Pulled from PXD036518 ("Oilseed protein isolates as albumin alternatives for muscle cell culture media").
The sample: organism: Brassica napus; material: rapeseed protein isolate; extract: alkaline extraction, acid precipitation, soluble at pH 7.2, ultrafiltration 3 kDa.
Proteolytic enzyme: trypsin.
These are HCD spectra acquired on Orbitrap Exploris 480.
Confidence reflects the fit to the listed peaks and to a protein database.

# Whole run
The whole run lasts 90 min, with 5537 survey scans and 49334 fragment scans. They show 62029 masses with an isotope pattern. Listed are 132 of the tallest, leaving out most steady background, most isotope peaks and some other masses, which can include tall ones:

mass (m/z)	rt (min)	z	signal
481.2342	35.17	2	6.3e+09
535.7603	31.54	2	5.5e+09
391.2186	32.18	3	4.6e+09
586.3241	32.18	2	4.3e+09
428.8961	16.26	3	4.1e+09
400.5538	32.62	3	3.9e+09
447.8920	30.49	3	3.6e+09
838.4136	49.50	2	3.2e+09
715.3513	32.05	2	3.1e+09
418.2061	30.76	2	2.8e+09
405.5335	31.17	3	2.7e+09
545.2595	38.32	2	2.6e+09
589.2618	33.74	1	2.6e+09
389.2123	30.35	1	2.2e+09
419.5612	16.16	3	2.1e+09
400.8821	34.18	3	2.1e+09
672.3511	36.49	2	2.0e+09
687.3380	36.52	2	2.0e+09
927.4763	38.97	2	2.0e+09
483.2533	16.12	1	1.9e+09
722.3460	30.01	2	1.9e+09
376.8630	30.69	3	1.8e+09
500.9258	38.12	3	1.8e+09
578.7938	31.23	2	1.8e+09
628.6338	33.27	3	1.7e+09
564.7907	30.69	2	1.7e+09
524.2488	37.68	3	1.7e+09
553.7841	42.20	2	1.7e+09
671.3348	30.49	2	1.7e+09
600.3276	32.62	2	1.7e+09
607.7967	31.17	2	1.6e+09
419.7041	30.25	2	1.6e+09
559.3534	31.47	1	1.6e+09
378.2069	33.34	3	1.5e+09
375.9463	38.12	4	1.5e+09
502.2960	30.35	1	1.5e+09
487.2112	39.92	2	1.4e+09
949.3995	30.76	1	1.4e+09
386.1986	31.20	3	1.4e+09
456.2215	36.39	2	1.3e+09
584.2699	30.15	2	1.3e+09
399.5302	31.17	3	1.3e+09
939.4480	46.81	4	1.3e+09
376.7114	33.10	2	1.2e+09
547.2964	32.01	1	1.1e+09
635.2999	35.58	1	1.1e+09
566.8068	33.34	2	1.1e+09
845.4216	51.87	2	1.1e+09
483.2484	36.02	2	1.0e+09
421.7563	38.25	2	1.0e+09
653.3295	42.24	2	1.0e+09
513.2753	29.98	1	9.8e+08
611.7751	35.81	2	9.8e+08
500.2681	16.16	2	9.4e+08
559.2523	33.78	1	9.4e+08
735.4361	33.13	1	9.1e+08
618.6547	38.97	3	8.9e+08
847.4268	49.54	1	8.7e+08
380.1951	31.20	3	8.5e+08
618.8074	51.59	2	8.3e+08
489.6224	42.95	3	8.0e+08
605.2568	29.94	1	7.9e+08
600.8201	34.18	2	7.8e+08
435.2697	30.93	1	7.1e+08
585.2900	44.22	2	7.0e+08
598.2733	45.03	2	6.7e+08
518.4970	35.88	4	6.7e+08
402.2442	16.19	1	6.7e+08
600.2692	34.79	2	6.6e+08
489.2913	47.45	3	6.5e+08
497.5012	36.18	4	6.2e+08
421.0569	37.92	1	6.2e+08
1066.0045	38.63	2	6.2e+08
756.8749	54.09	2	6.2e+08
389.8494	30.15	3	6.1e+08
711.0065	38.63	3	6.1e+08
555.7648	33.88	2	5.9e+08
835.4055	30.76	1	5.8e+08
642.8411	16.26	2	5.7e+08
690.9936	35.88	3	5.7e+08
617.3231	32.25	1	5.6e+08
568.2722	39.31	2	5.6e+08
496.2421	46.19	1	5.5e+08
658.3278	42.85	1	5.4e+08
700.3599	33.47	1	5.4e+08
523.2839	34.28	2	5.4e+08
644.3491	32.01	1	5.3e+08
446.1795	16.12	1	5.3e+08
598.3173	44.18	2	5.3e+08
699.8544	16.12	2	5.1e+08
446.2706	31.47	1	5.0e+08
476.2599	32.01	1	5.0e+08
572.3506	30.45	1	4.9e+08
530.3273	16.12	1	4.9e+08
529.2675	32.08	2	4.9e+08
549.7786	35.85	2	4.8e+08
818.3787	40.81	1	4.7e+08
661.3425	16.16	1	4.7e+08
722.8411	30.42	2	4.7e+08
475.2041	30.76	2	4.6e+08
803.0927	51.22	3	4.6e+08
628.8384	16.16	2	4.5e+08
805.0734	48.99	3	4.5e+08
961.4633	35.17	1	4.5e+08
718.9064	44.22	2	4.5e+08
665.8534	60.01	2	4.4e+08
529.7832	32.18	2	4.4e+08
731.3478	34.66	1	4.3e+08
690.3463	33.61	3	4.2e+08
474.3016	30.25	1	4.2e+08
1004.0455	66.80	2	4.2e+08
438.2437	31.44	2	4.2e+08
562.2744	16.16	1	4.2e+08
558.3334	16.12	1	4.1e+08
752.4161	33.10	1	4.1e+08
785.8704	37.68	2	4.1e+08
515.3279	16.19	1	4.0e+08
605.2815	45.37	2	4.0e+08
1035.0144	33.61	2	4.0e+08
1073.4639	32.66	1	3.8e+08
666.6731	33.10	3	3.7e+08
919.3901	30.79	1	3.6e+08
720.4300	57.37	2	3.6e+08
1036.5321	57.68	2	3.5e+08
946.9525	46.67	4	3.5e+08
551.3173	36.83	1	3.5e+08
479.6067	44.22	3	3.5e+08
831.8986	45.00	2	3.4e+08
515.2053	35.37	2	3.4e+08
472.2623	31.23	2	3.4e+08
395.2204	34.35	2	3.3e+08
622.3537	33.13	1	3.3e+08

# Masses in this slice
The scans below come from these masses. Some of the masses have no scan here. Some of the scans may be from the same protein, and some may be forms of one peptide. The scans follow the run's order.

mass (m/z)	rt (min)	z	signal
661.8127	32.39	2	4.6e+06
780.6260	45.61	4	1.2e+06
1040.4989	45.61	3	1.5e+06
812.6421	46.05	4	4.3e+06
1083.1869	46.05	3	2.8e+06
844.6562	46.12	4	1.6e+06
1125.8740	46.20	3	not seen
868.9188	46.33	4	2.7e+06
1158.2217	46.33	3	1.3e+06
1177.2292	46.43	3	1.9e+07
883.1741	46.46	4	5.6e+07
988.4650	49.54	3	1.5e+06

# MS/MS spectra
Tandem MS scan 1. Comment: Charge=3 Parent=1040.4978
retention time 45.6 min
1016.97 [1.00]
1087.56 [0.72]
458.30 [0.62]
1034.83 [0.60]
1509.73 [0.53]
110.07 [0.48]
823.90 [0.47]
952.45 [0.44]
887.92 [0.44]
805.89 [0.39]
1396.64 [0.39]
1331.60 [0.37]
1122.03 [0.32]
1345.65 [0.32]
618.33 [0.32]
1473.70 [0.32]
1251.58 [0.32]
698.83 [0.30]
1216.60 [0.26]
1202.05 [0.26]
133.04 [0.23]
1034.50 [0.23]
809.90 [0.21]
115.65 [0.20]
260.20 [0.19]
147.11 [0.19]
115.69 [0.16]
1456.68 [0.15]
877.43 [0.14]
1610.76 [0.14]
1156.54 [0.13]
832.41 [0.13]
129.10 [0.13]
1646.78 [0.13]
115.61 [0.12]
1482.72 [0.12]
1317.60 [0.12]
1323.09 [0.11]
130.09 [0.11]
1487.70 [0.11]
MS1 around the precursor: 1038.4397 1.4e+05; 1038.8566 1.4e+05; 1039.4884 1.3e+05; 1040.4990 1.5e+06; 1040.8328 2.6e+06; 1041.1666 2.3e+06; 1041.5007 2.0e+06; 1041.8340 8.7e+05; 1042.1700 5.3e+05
Ranked matches:
  RPPLLQQC(cam)C(cam)NELHQEEPLC(cam)VC(cam)PTLK (secure)
Protein: Napin (NAP1, P17333) (or a close relative)
Annotation: 1016.97: b16 2+; 1087.56: y9; 458.30: y4; 1034.83: prec-NH3 3+; 1509.73: b12; 110.07: Imm-H; 823.90: b13 2+; 952.45: b15 2+; 887.92: b14 2+; 805.89: y13 2+; 1396.64: b11; 1331.60: b21 2+; 1122.03: b18 2+; 1345.65: y11; 618.33: y5; 1473.70: y12; 1251.58: b20 2+; 698.83: b11 2+; 1216.60: y10; 1202.05: b19 2+; 133.04: Imm-C(cam); 1034.50: prec-H2O 3+; 260.20: y2; 147.11: y1; 1456.68: y12-NH3; 877.43: y7; 1610.76: y13; 129.10: y1-H2O; 1646.78: b13; 1323.09: b21-NH3 2+; 130.09: y1-NH3

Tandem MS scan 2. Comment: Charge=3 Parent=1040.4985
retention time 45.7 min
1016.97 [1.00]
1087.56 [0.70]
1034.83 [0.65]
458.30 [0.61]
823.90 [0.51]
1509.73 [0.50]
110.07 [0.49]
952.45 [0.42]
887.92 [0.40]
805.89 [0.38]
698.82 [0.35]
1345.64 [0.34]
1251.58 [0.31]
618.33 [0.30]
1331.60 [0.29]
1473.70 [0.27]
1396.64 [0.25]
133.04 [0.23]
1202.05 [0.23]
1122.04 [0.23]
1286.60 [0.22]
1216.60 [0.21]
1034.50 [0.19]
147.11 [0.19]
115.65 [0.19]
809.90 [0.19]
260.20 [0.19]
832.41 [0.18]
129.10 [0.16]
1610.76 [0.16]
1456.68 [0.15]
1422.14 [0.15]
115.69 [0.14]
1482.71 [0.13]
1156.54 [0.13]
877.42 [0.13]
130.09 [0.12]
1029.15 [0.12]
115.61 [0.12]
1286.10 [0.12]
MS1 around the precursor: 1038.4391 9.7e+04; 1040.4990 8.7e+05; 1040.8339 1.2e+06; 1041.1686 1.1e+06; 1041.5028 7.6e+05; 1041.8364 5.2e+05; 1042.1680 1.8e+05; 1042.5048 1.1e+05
Same precursor as scan 1 and at about the same time. The peaks in common include that scan's y5, y7, y9, y10, y11, y12, y13 and y13 2+.
Ranked matches:
  RPPLLQQC(cam)C(cam)NELHQEEPLC(cam)VC(cam)PTLK (secure)
Protein: Napin (NAP1, P17333) (or a close relative)
Annotation: 1016.97: b16 2+; 1087.56: y9; 1034.83: prec-NH3 3+; 458.30: y4; 823.90: b13 2+; 1509.73: b12; 110.07: Imm-H; 952.45: b15 2+; 887.92: b14 2+; 805.89: y13 2+; 698.82: b11 2+; 1345.64: y11; 1251.58: b20 2+; 618.33: y5; 1331.60: b21 2+; 1473.70: y12; 1396.64: b11; 133.04: Imm-C(cam); 1202.05: b19 2+; 1122.04: b18 2+; 1216.60: y10; 1034.50: prec-H2O 3+; 147.11: y1; 260.20: y2; 129.10: y1-H2O; 1610.76: y13; 1456.68: y12-NH3; 1422.14: b23-NH3 2+; 877.42: y7; 130.09: y1-NH3

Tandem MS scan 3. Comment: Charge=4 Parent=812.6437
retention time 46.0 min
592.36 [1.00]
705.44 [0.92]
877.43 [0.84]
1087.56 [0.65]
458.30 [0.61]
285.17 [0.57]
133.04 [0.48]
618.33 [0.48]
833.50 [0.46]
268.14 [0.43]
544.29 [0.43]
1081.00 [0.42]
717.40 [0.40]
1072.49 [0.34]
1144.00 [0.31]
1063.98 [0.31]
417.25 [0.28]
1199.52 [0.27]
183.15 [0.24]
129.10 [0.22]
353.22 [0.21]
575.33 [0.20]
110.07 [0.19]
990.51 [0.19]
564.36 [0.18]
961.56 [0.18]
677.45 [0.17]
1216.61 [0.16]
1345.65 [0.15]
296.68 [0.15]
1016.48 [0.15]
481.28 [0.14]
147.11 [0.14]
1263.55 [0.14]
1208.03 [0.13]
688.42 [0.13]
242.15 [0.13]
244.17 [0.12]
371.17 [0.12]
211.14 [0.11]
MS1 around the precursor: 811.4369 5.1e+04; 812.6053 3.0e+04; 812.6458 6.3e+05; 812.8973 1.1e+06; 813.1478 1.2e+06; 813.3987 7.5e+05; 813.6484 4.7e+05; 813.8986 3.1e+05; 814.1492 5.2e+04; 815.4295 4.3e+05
Compared with scan 2, this peptide measures about 128.07 Da heavier. Recurring here: scan 2's y1, y4, y5, y7, y9, y10 and y11. Moved by the same mass, divided by the ion's charge: that scan's b15 2+ to 1016.48 (b16 2+ here), b16 2+ to 1081.00 (b17 2+ here).
Ranked matches:
  QRPPLLQQC(cam)C(cam)NELHQEEPLC(cam)VC(cam)PTLK (secure)
Protein: Napin (NAP1, P17333) (or a close relative)
Annotation: 592.36: b5; 705.44: b6; 877.43: y7; 1087.56: y9; 458.30: y4; 285.17: b2; 133.04: Imm-C(cam); 618.33: y5; 833.50: b7; 268.14: b2-NH3; 544.29: y9 2+; 1081.00: b17 2+; 717.40: y6; 1072.49: b17-NH3 2+; 1144.00: y18 2+; 1063.98: y17 2+; 417.25: b7 2+; 1199.52: y19-NH3 2+; 183.15: internal PL-CO; 129.10: y1-H2O; 353.22: b6 2+; 575.33: b5-NH3; 110.07: Imm-H; 990.51: y8; 564.36: a5; 961.56: b8; 1216.61: y10; 1345.65: y11; 296.68: b5 2+; 1016.48: b16 2+; 481.28: b8 2+; 147.11: y1; 1263.55: y20-NH3 2+; 1208.03: y19 2+; 688.42: b6-NH3; 242.15: internal LQ; 371.17: internal PLC(cam); 211.14: internal PL

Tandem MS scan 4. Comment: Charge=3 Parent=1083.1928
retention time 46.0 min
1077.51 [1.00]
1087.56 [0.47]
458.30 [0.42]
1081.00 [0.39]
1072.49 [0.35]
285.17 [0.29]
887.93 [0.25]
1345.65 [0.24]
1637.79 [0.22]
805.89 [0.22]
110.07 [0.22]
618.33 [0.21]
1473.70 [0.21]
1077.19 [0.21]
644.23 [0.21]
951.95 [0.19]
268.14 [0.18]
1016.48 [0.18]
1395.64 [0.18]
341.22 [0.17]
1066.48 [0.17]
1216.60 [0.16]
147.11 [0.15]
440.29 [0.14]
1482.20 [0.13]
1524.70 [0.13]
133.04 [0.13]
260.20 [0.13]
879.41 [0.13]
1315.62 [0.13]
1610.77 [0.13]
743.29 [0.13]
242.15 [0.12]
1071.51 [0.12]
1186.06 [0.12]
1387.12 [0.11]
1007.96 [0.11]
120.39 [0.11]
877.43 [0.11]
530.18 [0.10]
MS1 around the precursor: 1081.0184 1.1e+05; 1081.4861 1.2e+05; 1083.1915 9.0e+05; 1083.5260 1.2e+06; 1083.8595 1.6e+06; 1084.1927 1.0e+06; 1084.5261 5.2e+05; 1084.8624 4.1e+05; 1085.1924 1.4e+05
The same neutral mass as scan 3, at another charge and at about the same time. Shared peaks include that scan's b17 2+, y1, y4, y5, y7, y9, y10 and y11.
Ranked matches:
  QRPPLLQQC(cam)C(cam)NELHQEEPLC(cam)VC(cam)PTLK (probable)
Protein: Napin (NAP1, P17333) (or a close relative)
Annotation: 1077.51: prec-NH3 3+; 1087.56: y9; 458.30: y4; 1081.00: b17 2+; 1072.49: b17-NH3 2+; 285.17: b2; 887.93: b14 2+; 1345.65: y11; 1637.79: b13; 805.89: y13 2+; 110.07: Imm-H; 618.33: y5; 1473.70: y12; 1077.19: prec-H2O 3+; 951.95: b15 2+; 268.14: b2-NH3; 1016.48: b16 2+; 1216.60: y10; 147.11: y1; 440.29: y4-H2O; 1482.20: y24 2+; 1524.70: b12; 133.04: Imm-C(cam); 260.20: y2; 879.41: b14-NH3 2+; 1315.62: b21 2+; 1610.77: y13; 242.15: internal LQ; 1186.06: b19 2+; 1387.12: b22-NH3 2+; 1007.96: b16-NH3 2+; 877.43: y7

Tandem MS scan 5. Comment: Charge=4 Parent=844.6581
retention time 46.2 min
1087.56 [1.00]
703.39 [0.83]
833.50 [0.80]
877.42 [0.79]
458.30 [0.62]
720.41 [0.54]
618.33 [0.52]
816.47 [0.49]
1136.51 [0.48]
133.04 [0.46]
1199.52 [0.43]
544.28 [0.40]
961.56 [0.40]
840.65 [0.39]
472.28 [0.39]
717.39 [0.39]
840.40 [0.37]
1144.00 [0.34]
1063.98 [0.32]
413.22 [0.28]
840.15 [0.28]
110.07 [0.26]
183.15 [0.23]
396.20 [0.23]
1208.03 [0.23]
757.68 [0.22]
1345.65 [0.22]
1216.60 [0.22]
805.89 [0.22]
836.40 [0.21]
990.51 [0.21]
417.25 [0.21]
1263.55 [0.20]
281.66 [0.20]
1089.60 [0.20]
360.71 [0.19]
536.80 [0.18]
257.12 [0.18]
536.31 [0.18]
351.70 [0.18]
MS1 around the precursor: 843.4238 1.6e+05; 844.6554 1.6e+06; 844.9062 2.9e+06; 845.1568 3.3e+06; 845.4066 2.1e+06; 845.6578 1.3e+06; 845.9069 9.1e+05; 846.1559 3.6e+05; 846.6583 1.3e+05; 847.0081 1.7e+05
Relative to scan 4, the neutral mass is about 128.05 Da heavier. Recurring here: scan 4's y4, y5, y7, y9, y10, y11 and y13 2+. Shifted by that mass: scan 4's b2 to 413.22 (b3 here).
Ranked matches:
  QQRPPLLQQC(cam)C(cam)NELHQEEPLC(cam)VC(cam)PTLK (secure)
Protein: Napin (NAP1, P17333) (or a close relative)
Annotation: 1087.56: y9; 703.39: b6-NH3; 833.50: b7; 877.42: y7; 458.30: y4; 720.41: b6; 618.33: y5; 816.47: b7-NH3; 1136.51: b18-NH3 2+; 133.04: Imm-C(cam); 1199.52: y19-NH3 2+; 544.28: y9 2+; 961.56: b8; 840.65: prec-NH3 4+ iso1; 472.28: b8-H2O 2+; 717.39: y6; 840.40: prec-NH3 4+; 1144.00: y18 2+; 1063.98: y17 2+; 413.22: b3; 840.15: prec-H2O 4+; 110.07: Imm-H; 396.20: b3-NH3; 1208.03: y19 2+; 1345.65: y11; 1216.60: y10; 805.89: y13 2+; 990.51: y8; 417.25: b7 2+; 1263.55: y20-NH3 2+; 360.71: b6 2+; 536.80: b9-NH3 2+; 257.12: b2; 536.31: b9-H2O 2+; 351.70: b6-H2O 2+

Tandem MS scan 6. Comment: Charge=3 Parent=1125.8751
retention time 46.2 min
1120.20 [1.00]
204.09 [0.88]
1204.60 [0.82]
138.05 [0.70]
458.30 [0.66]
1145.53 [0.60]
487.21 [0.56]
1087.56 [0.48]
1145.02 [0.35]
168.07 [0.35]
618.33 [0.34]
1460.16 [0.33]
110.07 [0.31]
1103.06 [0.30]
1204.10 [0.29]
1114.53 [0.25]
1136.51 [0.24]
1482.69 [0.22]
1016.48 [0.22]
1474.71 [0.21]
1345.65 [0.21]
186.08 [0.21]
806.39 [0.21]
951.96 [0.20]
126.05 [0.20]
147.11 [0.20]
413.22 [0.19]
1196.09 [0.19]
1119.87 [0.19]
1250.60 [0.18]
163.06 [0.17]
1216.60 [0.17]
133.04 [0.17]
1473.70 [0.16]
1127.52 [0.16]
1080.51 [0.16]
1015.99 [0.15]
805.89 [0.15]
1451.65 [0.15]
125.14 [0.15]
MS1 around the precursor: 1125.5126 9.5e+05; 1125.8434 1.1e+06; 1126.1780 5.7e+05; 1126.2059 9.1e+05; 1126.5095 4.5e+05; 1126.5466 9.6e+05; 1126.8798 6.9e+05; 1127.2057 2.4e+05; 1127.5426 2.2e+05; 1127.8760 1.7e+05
The same neutral mass as scan 5, in a different charge state and at about the same time. The peaks in common include scan 5's b3, y4, y5, y9, y10, y11 and y13 2+.
Ranked matches:
  QQRPPLLQQC(cam)C(cam)NELHQEEPLC(cam)VC(cam)PTLK (probable)
Protein: Napin (NAP1, P17333) (or a close relative)
Annotation: 1120.20: prec-NH3 3+; 458.30: y4; 1145.53: b18 2+ iso1; 1087.56: y9; 1145.02: b18 2+; 618.33: y5; 110.07: Imm-H; 1136.51: b18-NH3 2+; 1016.48: b16 2+ iso1; 1474.71: y12 iso1; 1345.65: y11; 806.39: y13 2+ iso1; 951.96: b15 2+; 147.11: y1; 413.22: b3; 1119.87: prec-H2O 3+; 1216.60: y10; 133.04: Imm-C(cam); 1473.70: y12; 1080.51: b17 2+; 1015.99: b16 2+; 805.89: y13 2+

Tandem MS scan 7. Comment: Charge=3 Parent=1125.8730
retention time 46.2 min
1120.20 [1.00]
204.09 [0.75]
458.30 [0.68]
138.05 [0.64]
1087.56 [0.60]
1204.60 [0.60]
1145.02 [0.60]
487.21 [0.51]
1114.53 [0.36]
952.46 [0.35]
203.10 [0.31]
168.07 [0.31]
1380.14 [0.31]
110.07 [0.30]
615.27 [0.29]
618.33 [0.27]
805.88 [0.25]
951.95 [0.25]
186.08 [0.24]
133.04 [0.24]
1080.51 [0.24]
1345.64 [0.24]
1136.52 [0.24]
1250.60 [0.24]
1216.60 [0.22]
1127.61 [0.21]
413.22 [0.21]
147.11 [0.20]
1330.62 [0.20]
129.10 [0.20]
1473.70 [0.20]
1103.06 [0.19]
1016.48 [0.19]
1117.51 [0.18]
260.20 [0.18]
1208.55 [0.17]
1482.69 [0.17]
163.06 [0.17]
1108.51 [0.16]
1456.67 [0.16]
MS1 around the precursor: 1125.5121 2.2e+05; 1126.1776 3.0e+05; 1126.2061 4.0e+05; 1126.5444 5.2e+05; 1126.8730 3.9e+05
The same neutral mass as scan 5, in a different charge state and at about the same time. Recurring here: that scan's b3, y4, y5, y9, y10, y11 and y13 2+.
Ranked matches:
  QQRPPLLQQC(cam)C(cam)NELHQEEPLC(cam)VC(cam)PTLK (probable)
Protein: Napin (NAP1, P17333) (or a close relative)
Annotation: 1120.20: prec-NH3 3+; 458.30: y4; 1087.56: y9; 1145.02: b18 2+; 952.46: b15 2+ iso1; 110.07: Imm-H; 618.33: y5; 805.88: y13 2+; 951.95: b15 2+; 133.04: Imm-C(cam); 1080.51: b17 2+; 1345.64: y11; 1136.52: b18-NH3 2+; 1216.60: y10; 413.22: b3; 147.11: y1; 129.10: y1-H2O; 1473.70: y12; 260.20: y2; 1456.67: y12-NH3

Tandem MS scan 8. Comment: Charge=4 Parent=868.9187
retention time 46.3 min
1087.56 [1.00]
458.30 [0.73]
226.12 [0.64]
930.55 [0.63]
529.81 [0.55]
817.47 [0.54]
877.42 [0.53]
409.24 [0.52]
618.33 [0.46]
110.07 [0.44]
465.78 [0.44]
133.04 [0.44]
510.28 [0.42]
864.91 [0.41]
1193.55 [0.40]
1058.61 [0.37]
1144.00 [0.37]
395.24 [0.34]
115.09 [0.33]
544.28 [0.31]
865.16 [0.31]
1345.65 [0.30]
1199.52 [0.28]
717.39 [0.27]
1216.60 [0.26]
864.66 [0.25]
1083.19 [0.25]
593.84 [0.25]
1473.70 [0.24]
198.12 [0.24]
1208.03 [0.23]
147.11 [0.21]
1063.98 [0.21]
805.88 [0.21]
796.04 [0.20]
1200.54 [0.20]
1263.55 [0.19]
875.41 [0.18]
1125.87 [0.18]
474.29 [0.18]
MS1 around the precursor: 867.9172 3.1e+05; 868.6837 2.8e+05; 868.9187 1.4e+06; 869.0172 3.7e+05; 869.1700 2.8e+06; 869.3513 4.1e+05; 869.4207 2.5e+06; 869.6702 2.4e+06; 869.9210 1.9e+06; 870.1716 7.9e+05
Compared with scan 6, this peptide measures about 97.04 Da heavier. Shared peaks include scan 6's y1, y4, y5, y9, y10, y11, y12 and y13 2+. Moved by the same mass, divided by the ion's charge: that scan's b3 to 510.28 (b4 here), b18 2+ to 1193.55 (b19 2+ here).
Ranked matches:
  PQQRPPLLQQC(cam)C(cam)NELHQEEPLC(cam)VC(cam)PTLK (secure)
Protein: Napin (NAP1, P17333) (or a close relative)
Annotation: 1087.56: y9; 458.30: y4; 226.12: b2; 930.55: b8; 529.81: b9 2+; 817.47: b7; 877.42: y7; 409.24: b7 2+; 618.33: y5; 110.07: Imm-H; 465.78: b8 2+; 133.04: Imm-C(cam); 510.28: b4; 864.91: prec-NH3 4+ iso1; 1193.55: b19 2+; 1058.61: b9; 1144.00: y18 2+; 544.28: y9 2+; 865.16: prec-NH3 4+ iso2; 1345.65: y11; 1199.52: y19-NH3 2+; 717.39: y6; 1216.60: y10; 864.66: prec-NH3 4+; 1083.19: y26 3+; 593.84: b10 2+; 1473.70: y12; 198.12: a2; 1208.03: y19 2+; 147.11: y1; 1063.98: y17 2+; 805.88: y13 2+; 796.04: b19 3+; 1263.55: y20-NH3 2+; 875.41: b14 2+; 1125.87: y27 3+

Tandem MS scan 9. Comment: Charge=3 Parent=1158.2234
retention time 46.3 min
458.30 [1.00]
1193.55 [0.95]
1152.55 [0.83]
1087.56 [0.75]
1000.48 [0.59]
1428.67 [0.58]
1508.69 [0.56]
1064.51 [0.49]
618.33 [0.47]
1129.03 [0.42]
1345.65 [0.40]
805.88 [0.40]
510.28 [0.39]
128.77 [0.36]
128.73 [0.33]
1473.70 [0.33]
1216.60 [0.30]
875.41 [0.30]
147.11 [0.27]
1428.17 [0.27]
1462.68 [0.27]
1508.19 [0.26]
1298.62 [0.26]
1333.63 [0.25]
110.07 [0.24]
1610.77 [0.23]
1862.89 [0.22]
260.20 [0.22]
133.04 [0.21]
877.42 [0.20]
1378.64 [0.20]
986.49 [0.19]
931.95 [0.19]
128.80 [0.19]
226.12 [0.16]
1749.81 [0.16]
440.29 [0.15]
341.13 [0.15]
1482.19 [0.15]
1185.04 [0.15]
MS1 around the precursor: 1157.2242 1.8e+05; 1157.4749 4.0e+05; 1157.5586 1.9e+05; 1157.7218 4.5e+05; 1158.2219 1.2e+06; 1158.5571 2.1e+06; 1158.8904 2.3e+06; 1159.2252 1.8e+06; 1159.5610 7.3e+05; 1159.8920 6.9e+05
Same neutral mass as scan 8, at another charge and at about the same time. The peaks in common include that scan's y4, y5, y7, y9, y10, y11, y12 and y13 2+.
Ranked matches:
  PQQRPPLLQQC(cam)C(cam)NELHQEEPLC(cam)VC(cam)PTLK (secure)
Protein: Napin (NAP1, P17333) (or a close relative)
Annotation: 458.30: y4; 1193.55: b19 2+; 1152.55: prec-NH3 3+; 1087.56: y9; 1000.48: b16 2+; 1428.67: b23 2+ iso1; 1508.69: b24 2+ iso1; 1064.51: b17 2+; 618.33: y5; 1129.03: b18 2+; 1345.65: y11; 805.88: y13 2+; 510.28: b4; 1473.70: y12; 1216.60: y10; 875.41: b14 2+; 147.11: y1; 1428.17: b23 2+; 1508.19: b24 2+; 1298.62: b21 2+; 110.07: Imm-H; 1610.77: y13; 1862.89: b15; 260.20: y2; 133.04: Imm-C(cam); 877.42: y7; 1378.64: b22 2+; 931.95: b15 2+; 226.12: b2; 1749.81: b14; 440.29: y4-H2O; 1482.19: y24 2+; 1185.04: b19-NH3 2+

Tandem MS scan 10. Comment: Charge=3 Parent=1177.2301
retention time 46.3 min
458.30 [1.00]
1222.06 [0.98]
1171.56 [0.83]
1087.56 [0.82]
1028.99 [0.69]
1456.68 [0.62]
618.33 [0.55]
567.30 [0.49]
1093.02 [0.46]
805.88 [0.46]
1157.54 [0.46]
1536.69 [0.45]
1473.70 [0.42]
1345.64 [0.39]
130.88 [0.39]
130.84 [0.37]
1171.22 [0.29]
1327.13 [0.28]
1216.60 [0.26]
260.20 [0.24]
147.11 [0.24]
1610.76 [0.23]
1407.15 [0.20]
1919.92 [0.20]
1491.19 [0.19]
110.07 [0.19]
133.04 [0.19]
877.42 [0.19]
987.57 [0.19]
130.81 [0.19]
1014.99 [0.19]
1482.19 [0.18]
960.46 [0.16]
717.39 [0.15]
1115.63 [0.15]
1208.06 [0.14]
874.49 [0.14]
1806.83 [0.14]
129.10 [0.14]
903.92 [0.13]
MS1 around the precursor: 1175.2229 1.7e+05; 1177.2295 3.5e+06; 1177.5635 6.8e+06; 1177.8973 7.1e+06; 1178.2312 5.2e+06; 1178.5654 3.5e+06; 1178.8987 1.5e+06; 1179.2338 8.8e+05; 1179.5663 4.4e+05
Relative to scan 9, the neutral mass is about 57.02 Da heavier. The peaks in common include that scan's y7, y9, y10, y11, y12, y13, y13 2+ and y24 2+. Moved by the same mass, divided by the ion's charge: scan 9's b4 to 567.30 (b5 here), b14 to 1806.83 (b15 here), b14 2+ to 903.92 (b15 2+ here), b15 to 1919.92 (b16 here), b15 2+ to 960.46 (b16 2+ here).
Ranked matches:
  GPQQRPPLLQQC(cam)C(cam)NELHQEEPLC(cam)VC(cam)PTLK (secure)
Protein: Napin (NAP1, P17333) (or a close relative)
Annotation: 458.30: y4; 1222.06: b20 2+; 1171.56: prec-NH3 3+; 1087.56: y9; 1028.99: b17 2+; 1456.68: b24 2+; 618.33: y5; 567.30: b5; 1093.02: b18 2+; 805.88: y13 2+; 1157.54: b19 2+; 1536.69: b25 2+; 1473.70: y12; 1345.64: y11; 1171.22: prec-H2O 3+; 1327.13: b22 2+; 1216.60: y10; 260.20: y2; 147.11: y1; 1610.76: y13; 1407.15: b23 2+; 1919.92: b16; 110.07: Imm-H; 133.04: Imm-C(cam); 877.42: y7; 987.57: b9; 1482.19: y24 2+; 960.46: b16 2+; 717.39: y6; 1115.63: b10; 874.49: b8; 1806.83: b15; 129.10: y1-H2O; 903.92: b15 2+

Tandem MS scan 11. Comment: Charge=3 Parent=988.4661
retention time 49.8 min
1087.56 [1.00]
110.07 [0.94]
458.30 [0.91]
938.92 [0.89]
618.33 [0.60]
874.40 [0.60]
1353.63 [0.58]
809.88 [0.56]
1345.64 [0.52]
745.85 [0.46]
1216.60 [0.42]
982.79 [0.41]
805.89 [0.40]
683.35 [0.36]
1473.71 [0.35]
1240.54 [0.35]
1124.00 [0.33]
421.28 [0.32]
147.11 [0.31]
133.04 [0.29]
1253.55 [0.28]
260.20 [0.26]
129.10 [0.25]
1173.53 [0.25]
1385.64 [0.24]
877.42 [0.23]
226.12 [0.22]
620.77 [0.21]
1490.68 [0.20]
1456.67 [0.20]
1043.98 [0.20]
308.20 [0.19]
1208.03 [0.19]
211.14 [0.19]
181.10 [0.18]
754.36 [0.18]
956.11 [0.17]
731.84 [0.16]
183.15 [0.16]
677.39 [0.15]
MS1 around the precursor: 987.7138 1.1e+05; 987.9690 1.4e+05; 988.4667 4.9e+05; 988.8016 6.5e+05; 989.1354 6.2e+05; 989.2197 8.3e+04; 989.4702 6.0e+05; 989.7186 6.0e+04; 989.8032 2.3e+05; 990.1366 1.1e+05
Against scan 1, this peptide measures about 156.10 Da lighter. The peaks in common include scan 1's y4, y5, y7, y9, y10, y11, y12 and y13 2+. Moved by the same mass, divided by the ion's charge: scan 1's b11 to 1240.54 (b10 here), b12 to 1353.63 (b11 here), b13 to 1490.68 (b12 here), b13 2+ to 745.85 (b12 2+ here), b14 2+ to 809.88 (b13 2+ here).
Ranked matches:
  PPLLQQC(cam)C(cam)NELHQEEPLC(cam)VC(cam)PTLK (secure)
Protein: Napin (NAP1, P17333) (or a close relative)
Annotation: 1087.56: y9; 110.07: Imm-H; 458.30: y4; 938.92: b15 2+; 618.33: y5; 874.40: b14 2+; 1353.63: b11; 809.88: b13 2+; 1345.64: y11; 745.85: b12 2+; 1216.60: y10; 982.79: prec-NH3 3+; 805.89: y13 2+; 1473.71: y12; 1240.54: b10; 1124.00: b18 2+; 421.28: b4; 147.11: y1; 133.04: Imm-C(cam); 1253.55: b20 2+; 260.20: y2; 129.10: y1-H2O; 1173.53: b19 2+; 877.42: y7; 1490.68: b12; 1456.67: y12-NH3; 1043.98: b17 2+; 308.20: b3; 1208.03: y19 2+; 211.14: internal PL; 956.11: y23 3+; 183.15: internal PL-CO; 677.39: b6

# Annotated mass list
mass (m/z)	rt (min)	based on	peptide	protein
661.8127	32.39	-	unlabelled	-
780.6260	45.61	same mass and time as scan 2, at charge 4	RPPLLQQC(cam)C(cam)NELHQEEPLC(cam)VC(cam)PTLK	NAP1 (or a close relative)
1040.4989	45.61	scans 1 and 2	RPPLLQQC(cam)C(cam)NELHQEEPLC(cam)VC(cam)PTLK	NAP1 (or a close relative)
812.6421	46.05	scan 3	QRPPLLQQC(cam)C(cam)NELHQEEPLC(cam)VC(cam)PTLK	NAP1 (or a close relative)
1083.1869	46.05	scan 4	QRPPLLQQC(cam)C(cam)NELHQEEPLC(cam)VC(cam)PTLK	NAP1 (or a close relative)
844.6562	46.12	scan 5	QQRPPLLQQC(cam)C(cam)NELHQEEPLC(cam)VC(cam)PTLK	NAP1 (or a close relative)
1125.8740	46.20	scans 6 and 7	QQRPPLLQQC(cam)C(cam)NELHQEEPLC(cam)VC(cam)PTLK	NAP1 (or a close relative)
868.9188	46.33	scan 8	PQQRPPLLQQC(cam)C(cam)NELHQEEPLC(cam)VC(cam)PTLK	NAP1 (or a close relative)
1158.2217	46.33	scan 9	PQQRPPLLQQC(cam)C(cam)NELHQEEPLC(cam)VC(cam)PTLK	NAP1 (or a close relative)
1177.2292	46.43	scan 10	GPQQRPPLLQQC(cam)C(cam)NELHQEEPLC(cam)VC(cam)PTLK	NAP1 (or a close relative)
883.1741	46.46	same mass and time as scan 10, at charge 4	GPQQRPPLLQQC(cam)C(cam)NELHQEEPLC(cam)VC(cam)PTLK	NAP1 (or a close relative)
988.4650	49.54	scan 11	PPLLQQC(cam)C(cam)NELHQEEPLC(cam)VC(cam)PTLK	NAP1 (or a close relative)

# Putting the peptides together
- Scans 1, 2, 3, 4, 5, 6, 7, 8, 9, 10 and 11: 6 peptides of Napin (NAP1, P17333). These scans cover residues 94-122 of its 180 residues. Each could also come from a close relative.